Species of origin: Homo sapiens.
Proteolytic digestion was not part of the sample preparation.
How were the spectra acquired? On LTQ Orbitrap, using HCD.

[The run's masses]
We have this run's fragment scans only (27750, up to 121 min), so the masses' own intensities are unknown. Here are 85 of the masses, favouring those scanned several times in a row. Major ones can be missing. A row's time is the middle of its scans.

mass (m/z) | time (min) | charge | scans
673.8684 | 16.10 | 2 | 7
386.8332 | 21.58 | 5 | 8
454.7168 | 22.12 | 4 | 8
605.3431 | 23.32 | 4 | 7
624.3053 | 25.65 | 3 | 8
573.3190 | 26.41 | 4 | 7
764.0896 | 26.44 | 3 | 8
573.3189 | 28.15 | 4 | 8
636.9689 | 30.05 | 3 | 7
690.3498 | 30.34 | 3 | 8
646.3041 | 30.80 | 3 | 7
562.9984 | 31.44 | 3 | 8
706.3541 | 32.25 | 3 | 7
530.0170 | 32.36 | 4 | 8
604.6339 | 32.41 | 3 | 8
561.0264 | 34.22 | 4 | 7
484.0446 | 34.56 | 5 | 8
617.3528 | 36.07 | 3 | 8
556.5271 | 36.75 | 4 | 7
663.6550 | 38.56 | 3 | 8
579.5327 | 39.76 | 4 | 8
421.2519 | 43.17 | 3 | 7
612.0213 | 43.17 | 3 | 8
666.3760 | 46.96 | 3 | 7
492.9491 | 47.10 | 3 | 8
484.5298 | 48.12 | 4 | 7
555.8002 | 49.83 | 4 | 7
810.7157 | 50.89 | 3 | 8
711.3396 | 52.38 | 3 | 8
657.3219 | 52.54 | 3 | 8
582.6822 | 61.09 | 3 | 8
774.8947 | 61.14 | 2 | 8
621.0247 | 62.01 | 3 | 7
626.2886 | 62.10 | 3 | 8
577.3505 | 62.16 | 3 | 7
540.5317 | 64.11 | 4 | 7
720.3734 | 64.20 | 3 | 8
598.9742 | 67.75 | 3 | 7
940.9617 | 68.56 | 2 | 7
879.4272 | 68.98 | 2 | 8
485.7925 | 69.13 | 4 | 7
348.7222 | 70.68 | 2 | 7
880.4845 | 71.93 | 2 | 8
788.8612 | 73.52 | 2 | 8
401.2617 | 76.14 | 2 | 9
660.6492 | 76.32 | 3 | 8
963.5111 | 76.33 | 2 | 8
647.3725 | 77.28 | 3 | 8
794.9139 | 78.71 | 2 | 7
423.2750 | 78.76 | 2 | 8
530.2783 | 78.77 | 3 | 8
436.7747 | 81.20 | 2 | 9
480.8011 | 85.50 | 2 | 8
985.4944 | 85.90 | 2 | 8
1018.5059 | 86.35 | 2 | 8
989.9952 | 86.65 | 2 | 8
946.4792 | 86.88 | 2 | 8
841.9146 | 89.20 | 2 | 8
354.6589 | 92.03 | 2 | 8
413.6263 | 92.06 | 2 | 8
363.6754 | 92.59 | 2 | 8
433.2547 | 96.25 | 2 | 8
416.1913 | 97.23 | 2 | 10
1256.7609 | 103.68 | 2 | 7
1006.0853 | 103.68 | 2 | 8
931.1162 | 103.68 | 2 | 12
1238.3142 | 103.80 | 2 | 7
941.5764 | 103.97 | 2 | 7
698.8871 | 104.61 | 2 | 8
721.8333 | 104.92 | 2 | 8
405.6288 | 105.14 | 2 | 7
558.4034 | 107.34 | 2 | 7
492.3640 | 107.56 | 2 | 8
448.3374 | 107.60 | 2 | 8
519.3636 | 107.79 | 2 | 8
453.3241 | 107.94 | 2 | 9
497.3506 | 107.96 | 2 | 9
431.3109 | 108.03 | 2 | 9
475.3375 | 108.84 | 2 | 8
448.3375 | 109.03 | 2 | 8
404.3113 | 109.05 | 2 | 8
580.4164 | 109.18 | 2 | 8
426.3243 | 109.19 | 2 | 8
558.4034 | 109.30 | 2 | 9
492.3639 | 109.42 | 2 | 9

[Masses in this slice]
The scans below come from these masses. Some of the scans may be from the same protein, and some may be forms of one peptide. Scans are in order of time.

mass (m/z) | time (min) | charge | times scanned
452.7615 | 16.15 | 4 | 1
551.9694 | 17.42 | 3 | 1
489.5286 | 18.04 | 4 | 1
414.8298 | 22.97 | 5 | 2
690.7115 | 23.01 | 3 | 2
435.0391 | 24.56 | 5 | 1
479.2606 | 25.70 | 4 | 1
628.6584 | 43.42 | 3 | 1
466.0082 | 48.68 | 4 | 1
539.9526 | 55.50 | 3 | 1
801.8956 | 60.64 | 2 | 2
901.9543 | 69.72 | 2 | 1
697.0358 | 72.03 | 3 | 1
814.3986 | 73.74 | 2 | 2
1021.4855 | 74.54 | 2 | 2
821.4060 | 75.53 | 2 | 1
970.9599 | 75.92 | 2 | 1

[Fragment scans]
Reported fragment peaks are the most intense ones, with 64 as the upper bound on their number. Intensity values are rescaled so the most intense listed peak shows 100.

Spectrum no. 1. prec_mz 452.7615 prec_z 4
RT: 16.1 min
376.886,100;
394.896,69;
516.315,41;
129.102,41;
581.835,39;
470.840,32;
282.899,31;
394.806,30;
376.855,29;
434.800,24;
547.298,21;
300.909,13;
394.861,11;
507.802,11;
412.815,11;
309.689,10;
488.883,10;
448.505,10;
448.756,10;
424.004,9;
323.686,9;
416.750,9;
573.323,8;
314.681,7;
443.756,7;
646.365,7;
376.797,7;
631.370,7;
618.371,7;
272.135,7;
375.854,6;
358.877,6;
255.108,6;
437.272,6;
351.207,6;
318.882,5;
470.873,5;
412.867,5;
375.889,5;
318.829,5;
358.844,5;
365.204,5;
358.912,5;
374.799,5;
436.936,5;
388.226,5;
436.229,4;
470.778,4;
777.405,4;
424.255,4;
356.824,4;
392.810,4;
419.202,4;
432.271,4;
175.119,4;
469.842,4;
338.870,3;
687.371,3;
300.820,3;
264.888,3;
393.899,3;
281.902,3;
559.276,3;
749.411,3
Fragment ions: 175.12 (y1), 416.75 (y6 2+), 516.32 (y8 2+), 581.84 (y9 2+), 388.23 (y9 3+), 631.37 (y10 2+), 424.00 (y13 4+), 272.14 (b2), 419.20 (b3), 547.30 (b4), 646.37 (b5), 323.69 (b5 2+), 777.41 (b6), 559.28 (y4-NH3), 687.37 (y5-NH3), 443.76 (y7-NH3 2+), 507.80 (y8-NH3 2+), 573.32 (y9-NH3 2+), 255.11 (b2-NH3), 314.68 (b5-H2O 2+), 618.37 (a5), 749.41 (a6), 448.51 (p-NH3 4+), 432.27 (int RFK), 424.26 (y13 4+ 13C), 448.76 (p-NH3 4+ 13C)
Leading candidate: DRFKVMKAKKMRNR (confidence 0.99)

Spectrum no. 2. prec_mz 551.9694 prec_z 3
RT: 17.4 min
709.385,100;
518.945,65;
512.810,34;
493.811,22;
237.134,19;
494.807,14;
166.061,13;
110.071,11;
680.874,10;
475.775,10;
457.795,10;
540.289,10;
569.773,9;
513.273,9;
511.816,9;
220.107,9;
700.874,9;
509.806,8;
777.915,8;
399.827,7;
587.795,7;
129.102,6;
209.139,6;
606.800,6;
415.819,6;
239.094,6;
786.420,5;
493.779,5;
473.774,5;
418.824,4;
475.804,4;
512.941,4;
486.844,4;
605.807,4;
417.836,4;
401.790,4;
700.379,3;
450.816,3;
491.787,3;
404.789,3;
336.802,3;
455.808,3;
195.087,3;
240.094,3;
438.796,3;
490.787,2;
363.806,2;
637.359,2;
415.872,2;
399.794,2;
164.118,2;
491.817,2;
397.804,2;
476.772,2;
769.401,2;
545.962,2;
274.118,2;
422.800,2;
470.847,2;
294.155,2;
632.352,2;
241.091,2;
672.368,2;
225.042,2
Fragment ions: 786.42 (y7), 637.36 (y11 2+), 680.87 (y12 2+), 709.39 (y13 2+), 777.92 (y14 2+), 518.95 (y14 3+), 237.13 (b2), 294.16 (b3), 769.40 (y7-NH3), 700.38 (y13-H2O 2+), 700.87 (y13-NH3 2+), 209.14 (a2), 545.96 (p-H2O 3+), 110.07 (imm(H))
Leading candidate: VHGSFLARPSRKNQG (confidence 0.90)

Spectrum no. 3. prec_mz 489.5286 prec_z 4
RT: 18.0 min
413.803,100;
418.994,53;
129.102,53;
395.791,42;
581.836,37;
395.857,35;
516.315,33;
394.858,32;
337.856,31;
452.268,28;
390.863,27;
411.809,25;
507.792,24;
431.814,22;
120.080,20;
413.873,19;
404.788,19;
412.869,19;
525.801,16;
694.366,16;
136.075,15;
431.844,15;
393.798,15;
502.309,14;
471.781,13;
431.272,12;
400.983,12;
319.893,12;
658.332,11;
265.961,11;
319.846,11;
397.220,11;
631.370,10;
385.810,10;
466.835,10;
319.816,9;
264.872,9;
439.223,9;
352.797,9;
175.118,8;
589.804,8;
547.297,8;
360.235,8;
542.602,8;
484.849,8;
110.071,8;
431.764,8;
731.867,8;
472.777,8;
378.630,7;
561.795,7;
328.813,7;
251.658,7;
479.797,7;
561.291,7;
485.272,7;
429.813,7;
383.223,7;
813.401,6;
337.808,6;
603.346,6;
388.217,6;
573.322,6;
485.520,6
Against scan 1, the neutral mass is about 147.07 Da heavier. The peaks in common include that scan's y1, y8 2+, y9 2+ and y10 2+. Shifted by that mass, divided by the ion's charge: scan 1's b4 to 694.37 (b5 here), b5 2+ to 397.22 (b6 2+ here).
Fragment ions: 175.12 (y1), 452.27 (y7 2+), 516.32 (y8 2+), 581.84 (y9 2+), 631.37 (y10 2+), 603.35 (y14 3+), 694.37 (b5), 397.22 (b6 2+), 573.32 (y9-NH3 2+), 388.22 (b6-H2O 2+), 485.27 (p-NH3 4+), 120.08 (imm(F)), 485.52 (p-NH3 4+ 13C)
Leading candidate: FDRFKVMKAKKMRNR (confidence 0.90)

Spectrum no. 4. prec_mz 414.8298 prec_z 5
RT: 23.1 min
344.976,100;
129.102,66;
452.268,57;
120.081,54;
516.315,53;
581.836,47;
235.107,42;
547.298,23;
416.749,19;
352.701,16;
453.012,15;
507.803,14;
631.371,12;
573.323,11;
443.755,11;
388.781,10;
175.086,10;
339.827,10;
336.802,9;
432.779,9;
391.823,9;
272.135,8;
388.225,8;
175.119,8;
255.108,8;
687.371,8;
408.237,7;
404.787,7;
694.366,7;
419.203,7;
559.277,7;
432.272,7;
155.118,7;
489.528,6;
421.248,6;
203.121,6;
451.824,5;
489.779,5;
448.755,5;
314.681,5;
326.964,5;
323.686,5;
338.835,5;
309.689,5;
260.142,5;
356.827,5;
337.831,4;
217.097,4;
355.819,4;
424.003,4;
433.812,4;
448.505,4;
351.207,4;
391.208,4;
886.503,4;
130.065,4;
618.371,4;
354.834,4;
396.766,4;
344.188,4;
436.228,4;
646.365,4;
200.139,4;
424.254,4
Relative to scan 3, the neutral mass is about 115.03 Da heavier. The peaks in common include scan 3's y1, y7 2+, y8 2+, y9 2+ and y10 2+.
Fragment ions: 175.12 (y1), 352.70 (y5 2+), 416.75 (y6 2+), 452.27 (y7 2+), 516.32 (y8 2+), 581.84 (y9 2+), 388.23 (y9 3+), 631.37 (y10 2+), 421.25 (y10 3+), 391.82 (y15 5+), 272.14 (y2-NH3), 559.28 (y4-NH3), 687.37 (y5-NH3), 344.19 (y5-NH3 2+), 408.24 (y6-NH3 2+), 886.50 (y7-NH3), 443.76 (y7-NH3 2+), 507.80 (y8-NH3 2+), 573.32 (y9-NH3 2+), 235.11 (a2), 200.14 (int KA), 260.14 (int MK), 419.20 (int FDR), 432.27 (int RFK), 547.30 (int DRFK), 120.08 (imm(F))
Leading candidate: DFDRFKVMKAKKMRNR (confidence 0.90)

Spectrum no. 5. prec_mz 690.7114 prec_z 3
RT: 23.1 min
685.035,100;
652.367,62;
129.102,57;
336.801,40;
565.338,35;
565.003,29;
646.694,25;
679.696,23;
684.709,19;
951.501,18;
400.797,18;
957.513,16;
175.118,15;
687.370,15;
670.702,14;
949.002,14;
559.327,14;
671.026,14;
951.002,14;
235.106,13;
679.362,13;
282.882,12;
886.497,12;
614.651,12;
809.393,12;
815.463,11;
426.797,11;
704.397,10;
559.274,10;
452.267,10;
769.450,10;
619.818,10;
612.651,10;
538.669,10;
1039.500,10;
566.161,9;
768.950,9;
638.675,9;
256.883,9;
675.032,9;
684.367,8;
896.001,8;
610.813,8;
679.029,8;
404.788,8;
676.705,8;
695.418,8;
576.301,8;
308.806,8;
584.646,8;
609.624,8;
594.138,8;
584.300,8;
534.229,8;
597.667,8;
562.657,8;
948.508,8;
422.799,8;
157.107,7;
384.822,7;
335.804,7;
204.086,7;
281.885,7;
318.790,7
Compared with scan 3, the neutral mass is about 115.03 Da heavier. Recurring here: that scan's y1 and y7 2+. Shifted by that mass: scan 3's b5 to 809.39 (b6 here).
Fragment ions: 175.12 (y1), 576.30 (y4), 704.40 (y5), 452.27 (y7 2+), 695.42 (y11 2+), 768.95 (y12 2+), 565.00 (y13 3+), 652.37 (y15 3+), 534.23 (b4), 809.39 (b6), 1039.50 (b8), 584.30 (b9 2+), 619.82 (b10 2+), 948.51 (b15 2+), 157.11 (y1-H2O), 559.27 (y4-NH3), 687.37 (y5-NH3), 815.46 (y6-NH3), 886.50 (y7-NH3), 896.00 (y14-NH3 2+), 610.81 (b10-H2O 2+), 235.11 (a2), 684.71 (p-H2O 3+), 685.04 (p-NH3 3+), 565.34 (y13 3+ 13C), 769.45 (y12 2+ 13C), 949.00 (b15 2+ 13C)
Leading candidate: DFDRFKVMKAKKMRNR (confidence 0.99)

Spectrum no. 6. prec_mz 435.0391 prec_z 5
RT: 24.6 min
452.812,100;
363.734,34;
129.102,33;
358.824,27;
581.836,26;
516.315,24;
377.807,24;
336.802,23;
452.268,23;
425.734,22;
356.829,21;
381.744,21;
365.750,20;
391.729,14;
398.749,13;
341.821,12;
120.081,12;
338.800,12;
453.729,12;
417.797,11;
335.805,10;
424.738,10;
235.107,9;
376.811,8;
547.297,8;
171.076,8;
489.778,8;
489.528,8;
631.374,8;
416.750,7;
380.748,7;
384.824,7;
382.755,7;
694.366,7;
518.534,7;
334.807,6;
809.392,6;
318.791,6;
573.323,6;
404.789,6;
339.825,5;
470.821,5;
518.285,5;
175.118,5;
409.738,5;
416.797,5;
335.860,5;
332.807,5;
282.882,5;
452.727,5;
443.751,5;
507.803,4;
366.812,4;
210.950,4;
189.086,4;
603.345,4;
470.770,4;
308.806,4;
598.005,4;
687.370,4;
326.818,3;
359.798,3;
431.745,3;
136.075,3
Compared with scan 4, the neutral mass is about 101.05 Da heavier. Shared peaks include scan 4's y1, y6 2+, y7 2+, y8 2+, y9 2+ and y10 2+.
Fragment ions: 175.12 (y1), 416.75 (y6 2+), 452.27 (y7 2+), 516.32 (y8 2+), 581.84 (y9 2+), 631.37 (y10 2+), 603.35 (y14 3+), 687.37 (y5-NH3), 443.75 (y7-NH3 2+), 507.80 (y8-NH3 2+), 573.32 (y9-NH3 2+), 189.09 (a2), 120.08 (imm(F))
Leading candidate: TDFDRFKVMKAKKMRNR (confidence 0.90)

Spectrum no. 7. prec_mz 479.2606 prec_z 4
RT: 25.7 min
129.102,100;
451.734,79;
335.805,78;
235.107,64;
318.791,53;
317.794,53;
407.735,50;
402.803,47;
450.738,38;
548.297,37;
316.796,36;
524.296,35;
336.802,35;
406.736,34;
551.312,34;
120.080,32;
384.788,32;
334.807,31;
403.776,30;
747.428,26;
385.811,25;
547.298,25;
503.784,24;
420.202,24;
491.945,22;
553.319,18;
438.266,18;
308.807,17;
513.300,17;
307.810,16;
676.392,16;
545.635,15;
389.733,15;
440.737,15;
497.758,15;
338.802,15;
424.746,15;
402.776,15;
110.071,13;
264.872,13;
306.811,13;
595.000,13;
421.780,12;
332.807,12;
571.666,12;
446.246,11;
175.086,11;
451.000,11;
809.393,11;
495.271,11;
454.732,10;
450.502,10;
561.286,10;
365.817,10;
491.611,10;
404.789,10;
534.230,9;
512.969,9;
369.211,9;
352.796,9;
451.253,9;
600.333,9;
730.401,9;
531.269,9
Against scan 5, this peptide measures about 156.10 Da lighter. Shared peaks include scan 5's b4 and b6. Moved by the same mass, divided by the ion's charge: scan 5's y4 to 420.20 (y3 here), y5 to 548.30 (y4 here), y13 3+ to 512.97 (y12 3+ here), y15 3+ to 600.33 (y14 3+ here).
Fragment ions: 420.20 (y3), 548.30 (y4), 676.39 (y5), 747.43 (y6), 438.27 (y7 2+), 503.78 (y8 2+), 553.32 (y9 2+), 369.21 (y9 3+), 512.97 (y12 3+), 551.31 (y13 3+), 600.33 (y14 3+), 450.50 (y14 4+), 534.23 (b4), 809.39 (b6), 454.73 (b7 2+), 531.27 (y4-NH3), 730.40 (y6-NH3), 495.27 (y8-NH3 2+), 235.11 (a2), 547.30 (int DRFK), 120.08 (imm(F)), 513.30 (y12 3+ 13C)
Leading candidate: DFDRFKVMKAKKMRN (confidence 0.99)

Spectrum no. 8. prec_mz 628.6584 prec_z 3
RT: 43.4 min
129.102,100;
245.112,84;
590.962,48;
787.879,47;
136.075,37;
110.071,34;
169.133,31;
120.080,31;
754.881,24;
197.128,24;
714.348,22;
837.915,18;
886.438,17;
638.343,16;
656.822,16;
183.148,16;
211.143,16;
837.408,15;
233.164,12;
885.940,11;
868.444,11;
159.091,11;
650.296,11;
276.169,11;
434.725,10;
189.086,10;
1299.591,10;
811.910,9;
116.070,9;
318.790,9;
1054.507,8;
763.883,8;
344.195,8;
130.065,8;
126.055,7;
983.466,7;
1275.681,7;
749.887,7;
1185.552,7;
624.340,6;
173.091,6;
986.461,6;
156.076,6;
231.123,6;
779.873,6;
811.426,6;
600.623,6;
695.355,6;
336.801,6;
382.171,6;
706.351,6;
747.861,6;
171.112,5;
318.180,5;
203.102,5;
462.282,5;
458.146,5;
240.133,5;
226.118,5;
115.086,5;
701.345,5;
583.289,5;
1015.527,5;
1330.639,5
Fragment ions: 245.11 (y2), 382.17 (y3), 868.44 (y7), 434.73 (y7 2+), 983.47 (y8), 1054.51 (y9), 1185.55 (y10), 1299.59 (y11), 650.30 (y11 2+), 714.35 (y12 2+), 787.88 (y13 2+), 837.41 (y14 2+), 885.94 (y15 2+), 590.96 (y15 3+), 211.14 (b2), 811.43 (b14-H2O 2+), 811.91 (b14-NH3 2+), 183.15 (a2), 344.20 (int PVF), 110.07 (imm(H)), 120.08 (imm(F)), 837.92 (y14 2+ 13C), 886.44 (y15 2+ 13C)
Leading candidate: IPVFKNMADAMRKHPE (confidence 0.99)

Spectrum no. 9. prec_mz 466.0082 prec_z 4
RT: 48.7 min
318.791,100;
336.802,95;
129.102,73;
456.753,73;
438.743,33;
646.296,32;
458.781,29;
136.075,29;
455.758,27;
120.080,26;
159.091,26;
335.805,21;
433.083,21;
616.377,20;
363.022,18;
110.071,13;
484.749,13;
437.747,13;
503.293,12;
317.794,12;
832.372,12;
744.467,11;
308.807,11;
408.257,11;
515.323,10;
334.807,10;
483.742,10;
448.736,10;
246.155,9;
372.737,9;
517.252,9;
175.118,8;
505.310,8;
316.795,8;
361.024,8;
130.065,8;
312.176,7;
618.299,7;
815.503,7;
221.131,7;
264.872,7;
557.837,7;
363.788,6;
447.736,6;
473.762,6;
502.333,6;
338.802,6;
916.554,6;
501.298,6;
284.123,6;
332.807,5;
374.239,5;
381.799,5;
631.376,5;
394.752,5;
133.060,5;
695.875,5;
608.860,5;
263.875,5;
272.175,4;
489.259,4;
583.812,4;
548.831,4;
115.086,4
Fragment ions: 175.12 (y1), 246.16 (y2), 503.29 (y4), 616.38 (y5), 744.47 (y6), 372.74 (y6 2+), 815.50 (y7), 408.26 (y7 2+), 916.55 (y8), 458.78 (y8 2+), 515.32 (y9 2+), 517.25 (b5), 646.30 (b6), 832.37 (b7), 489.26 (a5), 618.30 (a6), 159.09 (imm(W))
Leading candidate: SARAMEWITAKLKEAR (confidence 0.99)

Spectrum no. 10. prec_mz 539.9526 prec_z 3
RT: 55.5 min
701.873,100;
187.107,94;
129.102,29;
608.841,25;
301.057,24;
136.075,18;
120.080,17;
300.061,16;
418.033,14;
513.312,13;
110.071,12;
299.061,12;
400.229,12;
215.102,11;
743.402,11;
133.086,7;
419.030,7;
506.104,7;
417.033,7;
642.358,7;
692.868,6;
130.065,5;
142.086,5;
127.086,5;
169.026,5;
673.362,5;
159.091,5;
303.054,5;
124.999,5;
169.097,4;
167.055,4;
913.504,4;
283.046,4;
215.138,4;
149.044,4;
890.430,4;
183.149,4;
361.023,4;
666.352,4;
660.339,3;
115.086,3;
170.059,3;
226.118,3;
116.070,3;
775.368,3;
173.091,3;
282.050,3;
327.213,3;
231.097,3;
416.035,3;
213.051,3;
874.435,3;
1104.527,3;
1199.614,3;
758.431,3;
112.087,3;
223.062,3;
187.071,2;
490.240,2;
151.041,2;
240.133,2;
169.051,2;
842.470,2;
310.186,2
Fragment ions: -
Leading candidate: no peptide assigned
Some peaks fit a peptide that may have been co-isolated: DVGEFRAVTELGRPA, charge 3, m/z 539.62; its peaks: 187.11 (y2), 215.10 (b2), 400.23 (y4), 513.31 (y5), 642.36 (y6), 743.40 (y7), 775.37 (b7), 842.47 (y8), 913.50 (y9), 1104.53 (b10)

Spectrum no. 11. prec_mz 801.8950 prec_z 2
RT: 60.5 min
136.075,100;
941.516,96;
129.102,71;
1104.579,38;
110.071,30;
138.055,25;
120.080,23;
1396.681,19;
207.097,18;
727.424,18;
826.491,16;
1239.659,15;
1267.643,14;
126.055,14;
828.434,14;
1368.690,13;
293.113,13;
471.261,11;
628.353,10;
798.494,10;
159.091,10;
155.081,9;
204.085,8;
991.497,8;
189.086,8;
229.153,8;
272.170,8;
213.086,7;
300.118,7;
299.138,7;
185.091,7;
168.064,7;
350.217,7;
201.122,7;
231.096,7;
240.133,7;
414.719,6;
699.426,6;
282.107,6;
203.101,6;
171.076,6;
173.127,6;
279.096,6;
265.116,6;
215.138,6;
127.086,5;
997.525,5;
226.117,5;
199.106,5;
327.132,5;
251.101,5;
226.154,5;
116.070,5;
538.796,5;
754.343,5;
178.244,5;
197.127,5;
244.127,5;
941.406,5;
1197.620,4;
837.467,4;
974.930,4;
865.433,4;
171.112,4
Fragment ions: 207.10 (y2), 628.35 (b5), 727.42 (b6), 826.49 (b7), 941.52 (b8), 471.26 (b8 2+), 1104.58 (b9), 1267.64 (b10), 1396.68 (b11), 189.09 (y2-H2O), 350.22 (b3-NH3), 699.43 (a6), 798.49 (a7), 1368.69 (a11), 203.10 (int ET-CO), 213.09 (int ET-H2O), 231.10 (int ET), 251.10 (int DY-CO), 265.12 (int YE-CO), 279.10 (int DY), 293.11 (int YE), 299.14 (int YY-CO), 327.13 (int YY), 120.08 (imm(F)), 136.08 (imm(Y))
Leading candidate: LPRNFVVDYYETS (confidence 0.99)

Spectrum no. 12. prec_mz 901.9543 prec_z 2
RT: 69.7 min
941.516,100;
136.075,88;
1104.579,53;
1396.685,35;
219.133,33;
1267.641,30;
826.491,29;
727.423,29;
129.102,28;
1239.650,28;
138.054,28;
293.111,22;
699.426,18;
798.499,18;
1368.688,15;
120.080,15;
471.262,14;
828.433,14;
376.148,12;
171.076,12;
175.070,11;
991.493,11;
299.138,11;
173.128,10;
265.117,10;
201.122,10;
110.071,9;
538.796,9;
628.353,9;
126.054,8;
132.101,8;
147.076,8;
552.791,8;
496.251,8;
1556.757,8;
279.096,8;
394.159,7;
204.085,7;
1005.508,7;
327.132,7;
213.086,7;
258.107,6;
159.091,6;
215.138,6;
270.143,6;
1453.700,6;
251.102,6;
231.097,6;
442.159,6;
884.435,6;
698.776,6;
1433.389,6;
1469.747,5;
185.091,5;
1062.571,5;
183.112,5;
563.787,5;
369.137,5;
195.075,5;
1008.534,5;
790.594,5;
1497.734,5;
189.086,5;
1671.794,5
Relative to scan 11, the neutral mass is about 200.12 Da heavier. Recurring here: that scan's b5, b6, b7, b8, b8 2+, b9, b10 and b11.
Fragment ions: 132.10 (y1), 219.13 (y2), 628.35 (b5), 727.42 (b6), 826.49 (b7), 941.52 (b8), 471.26 (b8 2+), 1104.58 (b9), 552.79 (b9 2+), 1267.64 (b10), 1396.69 (b11), 1497.73 (b12), 1671.79 (b14), 201.12 (y2-H2O), 699.43 (a6), 798.50 (a7), 1239.65 (a10), 1368.69 (a11), 147.08 (int SS-CO), 171.08 (int TS-H2O), 175.07 (int SS), 189.09 (int TS), 213.09 (int ET-H2O), 231.10 (int ET), 251.10 (int DY-CO), 265.12 (int YE-CO), 279.10 (int DY), 293.11 (int YE), 299.14 (int YY-CO), 327.13 (int YY), 376.15 (int YET-H2O), 394.16 (int YET), 442.16 (int DYY), 120.08 (imm(F)), 136.08 (imm(Y))
Leading candidate: LPRNFVVDYYETSSL (confidence 0.99)

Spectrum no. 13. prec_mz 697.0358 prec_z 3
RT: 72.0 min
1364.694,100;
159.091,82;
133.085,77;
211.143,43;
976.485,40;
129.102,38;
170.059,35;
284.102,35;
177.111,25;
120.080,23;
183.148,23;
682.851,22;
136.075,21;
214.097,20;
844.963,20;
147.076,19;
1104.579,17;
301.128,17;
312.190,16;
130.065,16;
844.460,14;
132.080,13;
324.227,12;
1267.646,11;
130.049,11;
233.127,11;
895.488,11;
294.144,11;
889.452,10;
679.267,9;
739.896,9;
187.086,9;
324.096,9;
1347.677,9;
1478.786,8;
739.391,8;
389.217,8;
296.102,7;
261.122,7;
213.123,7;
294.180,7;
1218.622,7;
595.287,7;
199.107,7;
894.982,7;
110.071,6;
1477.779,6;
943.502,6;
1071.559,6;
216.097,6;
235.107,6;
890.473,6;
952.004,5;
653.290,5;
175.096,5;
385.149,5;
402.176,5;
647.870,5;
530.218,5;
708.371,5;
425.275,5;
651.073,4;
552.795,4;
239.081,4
Fragment ions: 147.08 (y1), 294.14 (y2), 889.45 (y6), 976.49 (y7), 1104.58 (y8), 552.80 (y8 2+), 1267.65 (y9), 1364.69 (y10), 682.85 (y10 2+), 1477.78 (y11), 739.39 (y11 2+), 844.46 (y13 2+), 894.98 (y14 2+), 952.00 (y15 2+), 301.13 (b2), 402.18 (b3), 130.05 (y1-NH3), 1347.68 (y10-NH3), 284.10 (b2-NH3), 385.15 (b3-NH3), 595.29 (b5-NH3), 708.37 (b6-NH3), 183.15 (int PL-CO), 199.11 (int TP), 211.14 (int PL), 216.10 (int NT), 233.13 (int PY-CO), 261.12 (int PY), 294.18 (int TPL-H2O), 312.19 (int TPL), 324.23 (int PLL), 389.22 (int PYK), 425.28 (int TPLL), 120.08 (imm(F)), 136.08 (imm(Y)), 159.09 (imm(W)), 739.90 (y11 2+ 13C), 844.96 (y13 2+ 13C), 895.49 (y14 2+ 13C), 1478.79 (y11 13C)
Leading candidate: WNTPLLPYKSYRIYFQ (confidence 0.99)

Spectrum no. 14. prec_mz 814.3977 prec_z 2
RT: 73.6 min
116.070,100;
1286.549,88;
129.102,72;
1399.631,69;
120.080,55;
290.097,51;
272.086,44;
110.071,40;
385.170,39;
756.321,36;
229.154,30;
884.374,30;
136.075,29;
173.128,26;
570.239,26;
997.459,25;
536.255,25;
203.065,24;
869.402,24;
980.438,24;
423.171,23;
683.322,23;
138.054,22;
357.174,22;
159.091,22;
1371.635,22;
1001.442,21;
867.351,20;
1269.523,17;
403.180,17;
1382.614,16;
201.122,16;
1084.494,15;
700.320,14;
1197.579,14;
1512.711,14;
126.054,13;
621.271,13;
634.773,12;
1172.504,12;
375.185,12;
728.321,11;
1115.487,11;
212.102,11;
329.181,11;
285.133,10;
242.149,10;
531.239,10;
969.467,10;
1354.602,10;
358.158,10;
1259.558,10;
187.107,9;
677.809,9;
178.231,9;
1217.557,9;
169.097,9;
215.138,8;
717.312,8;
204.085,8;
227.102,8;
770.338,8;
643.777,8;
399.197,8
Fragment ions: 116.07 (y1), 229.15 (y2), 203.07 (b2), 290.10 (b3), 403.18 (b4), 531.24 (b5), 717.31 (b6), 1001.44 (b8), 1115.49 (b9), 1172.50 (b10), 1286.55 (b11), 643.78 (b11 2+), 1399.63 (b12), 700.32 (b12 2+), 1512.71 (b13), 272.09 (b3-H2O), 385.17 (b4-H2O), 1269.52 (b11-NH3), 634.77 (b11-H2O 2+), 1382.61 (b12-NH3), 375.19 (a4), 1371.64 (a12), 173.13 (int SI-CO), 201.12 (int SI), 242.15 (int IQ), 285.13 (int FH), 329.18 (int SIQ), 399.20 (int NGNL), 423.17 (int HNGN), 110.07 (imm(H)), 120.08 (imm(F)), 159.09 (imm(W))
Leading candidate: SDSIQWFHNGNLIP (confidence 0.99)

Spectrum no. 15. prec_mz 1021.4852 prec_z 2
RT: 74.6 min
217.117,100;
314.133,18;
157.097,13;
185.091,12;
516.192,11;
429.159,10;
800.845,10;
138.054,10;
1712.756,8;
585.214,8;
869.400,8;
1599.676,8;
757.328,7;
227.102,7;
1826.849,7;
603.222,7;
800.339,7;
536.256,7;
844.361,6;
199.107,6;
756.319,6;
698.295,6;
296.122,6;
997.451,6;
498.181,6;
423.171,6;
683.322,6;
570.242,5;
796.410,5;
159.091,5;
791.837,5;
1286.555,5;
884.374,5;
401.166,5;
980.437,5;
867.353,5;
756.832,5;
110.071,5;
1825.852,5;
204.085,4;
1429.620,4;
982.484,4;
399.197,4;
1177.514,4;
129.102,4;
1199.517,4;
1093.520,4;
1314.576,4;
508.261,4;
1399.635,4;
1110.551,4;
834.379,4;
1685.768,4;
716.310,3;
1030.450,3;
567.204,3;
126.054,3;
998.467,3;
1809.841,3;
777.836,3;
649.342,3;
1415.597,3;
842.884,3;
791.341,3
Fragment ions: 217.12 (y2), 185.09 (b2), 314.13 (b3), 401.17 (b4), 516.19 (b5), 603.22 (b6), 716.31 (b7), 844.36 (b8), 1030.45 (b9), 1177.51 (b10), 1314.58 (b11), 1599.68 (b14), 800.34 (b14 2+), 1712.76 (b15), 1825.85 (b16), 199.11 (y2-H2O), 296.12 (b3-H2O), 498.18 (b5-H2O), 585.21 (b6-H2O), 698.30 (b7-H2O), 791.34 (b14-H2O 2+), 791.84 (b14-NH3 2+), 157.10 (a2), 227.10 (int PE), 399.20 (int NGNL), 423.17 (int HNGN), 429.16 (int PESD), 110.07 (imm(H)), 159.09 (imm(W)), 800.85 (b14 2+ 13C), 1826.85 (b16 13C)
Leading candidate: SPESDSIQWFHNGNLIPT (confidence 0.99)

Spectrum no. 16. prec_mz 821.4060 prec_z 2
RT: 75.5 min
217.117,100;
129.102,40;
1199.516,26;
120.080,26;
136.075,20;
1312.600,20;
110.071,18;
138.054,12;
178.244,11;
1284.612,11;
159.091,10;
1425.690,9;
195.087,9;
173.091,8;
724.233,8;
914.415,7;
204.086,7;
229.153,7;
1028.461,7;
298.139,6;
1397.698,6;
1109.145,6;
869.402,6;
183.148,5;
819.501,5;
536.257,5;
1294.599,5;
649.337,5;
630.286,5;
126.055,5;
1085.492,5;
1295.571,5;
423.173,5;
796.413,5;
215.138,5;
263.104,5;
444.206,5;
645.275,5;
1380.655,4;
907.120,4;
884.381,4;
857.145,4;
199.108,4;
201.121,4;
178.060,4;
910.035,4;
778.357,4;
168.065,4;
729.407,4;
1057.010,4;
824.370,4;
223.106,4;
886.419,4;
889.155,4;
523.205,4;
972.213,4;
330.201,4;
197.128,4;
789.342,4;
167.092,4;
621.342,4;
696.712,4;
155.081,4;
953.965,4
Compared with scan 15, the neutral mass is about 400.16 Da lighter. Shared peaks include that scan's y2. Moved by the same mass: that scan's b8 to 444.21 (b4 here), b9 to 630.29 (b5 here), b11 to 914.42 (b7 here), b14 to 1199.52 (b10 here), b15 to 1312.60 (b11 here).
Fragment ions: 217.12 (y2), 330.20 (y3), 444.21 (b4), 630.29 (b5), 914.42 (b7), 1028.46 (b8), 1085.49 (b9), 1199.52 (b10), 1312.60 (b11), 1425.69 (b12), 199.11 (y2-H2O), 298.14 (b3-H2O), 1294.60 (b11-H2O), 1295.57 (b11-NH3), 886.42 (a7), 1284.61 (a11), 1397.70 (a12), 201.12 (int SI), 423.17 (int HNGN), 110.07 (imm(H)), 120.08 (imm(F)), 159.09 (imm(W))
Leading candidate: DSIQWFHNGNLIPT (confidence 0.99)

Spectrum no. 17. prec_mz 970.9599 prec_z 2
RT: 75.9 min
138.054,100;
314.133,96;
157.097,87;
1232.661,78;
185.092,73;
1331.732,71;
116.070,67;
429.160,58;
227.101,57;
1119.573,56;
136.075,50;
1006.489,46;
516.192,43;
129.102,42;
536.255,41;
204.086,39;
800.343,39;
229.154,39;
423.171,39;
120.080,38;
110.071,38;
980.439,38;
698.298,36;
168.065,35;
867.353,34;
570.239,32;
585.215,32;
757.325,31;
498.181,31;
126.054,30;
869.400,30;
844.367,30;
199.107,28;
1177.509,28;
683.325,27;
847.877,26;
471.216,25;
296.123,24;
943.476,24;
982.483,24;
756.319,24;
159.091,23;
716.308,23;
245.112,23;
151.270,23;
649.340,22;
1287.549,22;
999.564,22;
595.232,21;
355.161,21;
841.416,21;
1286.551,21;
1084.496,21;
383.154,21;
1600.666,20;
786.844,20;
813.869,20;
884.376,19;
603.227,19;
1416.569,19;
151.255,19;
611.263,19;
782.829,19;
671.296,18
Against scan 15, the neutral mass is about 101.05 Da lighter. The peaks in common include scan 15's b2, b3, b5, b6, b7, b8, b10 and b14 2+. Moved by the same mass: that scan's y2 to 116.07 (y1 here).
Fragment ions: 116.07 (y1), 229.15 (y2), 185.09 (b2), 314.13 (b3), 516.19 (b5), 603.23 (b6), 716.31 (b7), 844.37 (b8), 1177.51 (b10), 800.34 (b14 2+), 296.12 (b3-H2O), 383.15 (b4-H2O), 498.18 (b5-H2O), 585.22 (b6-H2O), 698.30 (b7-H2O), 847.88 (b15-H2O 2+), 157.10 (a2), 423.17 (int HNGN), 429.16 (int PESD), 471.22 (int WFH), 110.07 (imm(H)), 120.08 (imm(F)), 159.09 (imm(W))
Leading candidate: SPESDSIQWFHNGNLIP (confidence 0.99)

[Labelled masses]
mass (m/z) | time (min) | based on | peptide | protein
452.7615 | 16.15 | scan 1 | DRFKVMKAKKMRNR | RPL14
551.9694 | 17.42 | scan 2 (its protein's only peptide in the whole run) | VHGSFLARPSRKNQG | PTPN6 (rests on one peptide)
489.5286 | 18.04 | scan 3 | FDRFKVMKAKKMRNR | RPL14
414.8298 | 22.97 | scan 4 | DFDRFKVMKAKKMRNR | RPL14
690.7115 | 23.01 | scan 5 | DFDRFKVMKAKKMRNR | RPL14
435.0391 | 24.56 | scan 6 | TDFDRFKVMKAKKMRNR | RPL14
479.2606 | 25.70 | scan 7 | DFDRFKVMKAKKMRN | RPL14
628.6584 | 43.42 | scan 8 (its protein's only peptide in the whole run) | IPVFKNMADAMRKHPE | ACLY (rests on one peptide)
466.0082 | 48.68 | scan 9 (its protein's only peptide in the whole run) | SARAMEWITAKLKEAR | PFKP (rests on one peptide)
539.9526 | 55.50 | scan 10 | unlabelled | -
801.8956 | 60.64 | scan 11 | LPRNFVVDYYETS | CCL4 (or a close relative)
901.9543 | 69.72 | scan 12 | LPRNFVVDYYETSSL | CCL4 (or a close relative)
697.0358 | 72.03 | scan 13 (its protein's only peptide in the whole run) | WNTPLLPYKSYRIYFQ | PTPRM (rests on one peptide)
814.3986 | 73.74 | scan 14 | SDSIQWFHNGNLIP | FCGR2A (or a close relative)
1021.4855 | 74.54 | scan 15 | SPESDSIQWFHNGNLIPT | FCGR2A (or a close relative)
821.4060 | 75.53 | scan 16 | DSIQWFHNGNLIPT | FCGR2A (or a close relative)
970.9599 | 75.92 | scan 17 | SPESDSIQWFHNGNLIP | FCGR2A (or a close relative)

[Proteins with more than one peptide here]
- Scans 1, 3, 4, 5, 6 and 7: 5 peptides of Large ribosomal subunit protein eL14 (RPL14, P50914). These scans cover residues 105-121 of its 215 residues.
- Scans 11 and 12: 2 peptides of C-C motif chemokine 4 (CCL4, P13236). These scans cover residues 43-57 of its 92 residues. Each could also come from a close relative.
- Scans 14, 15, 16 and 17: 4 peptides of Low affinity immunoglobulin gamma Fc region receptor II-a (FCGR2A, P12318). These scans cover residues 67-84 of its 317 residues. Each could also come from a close relative.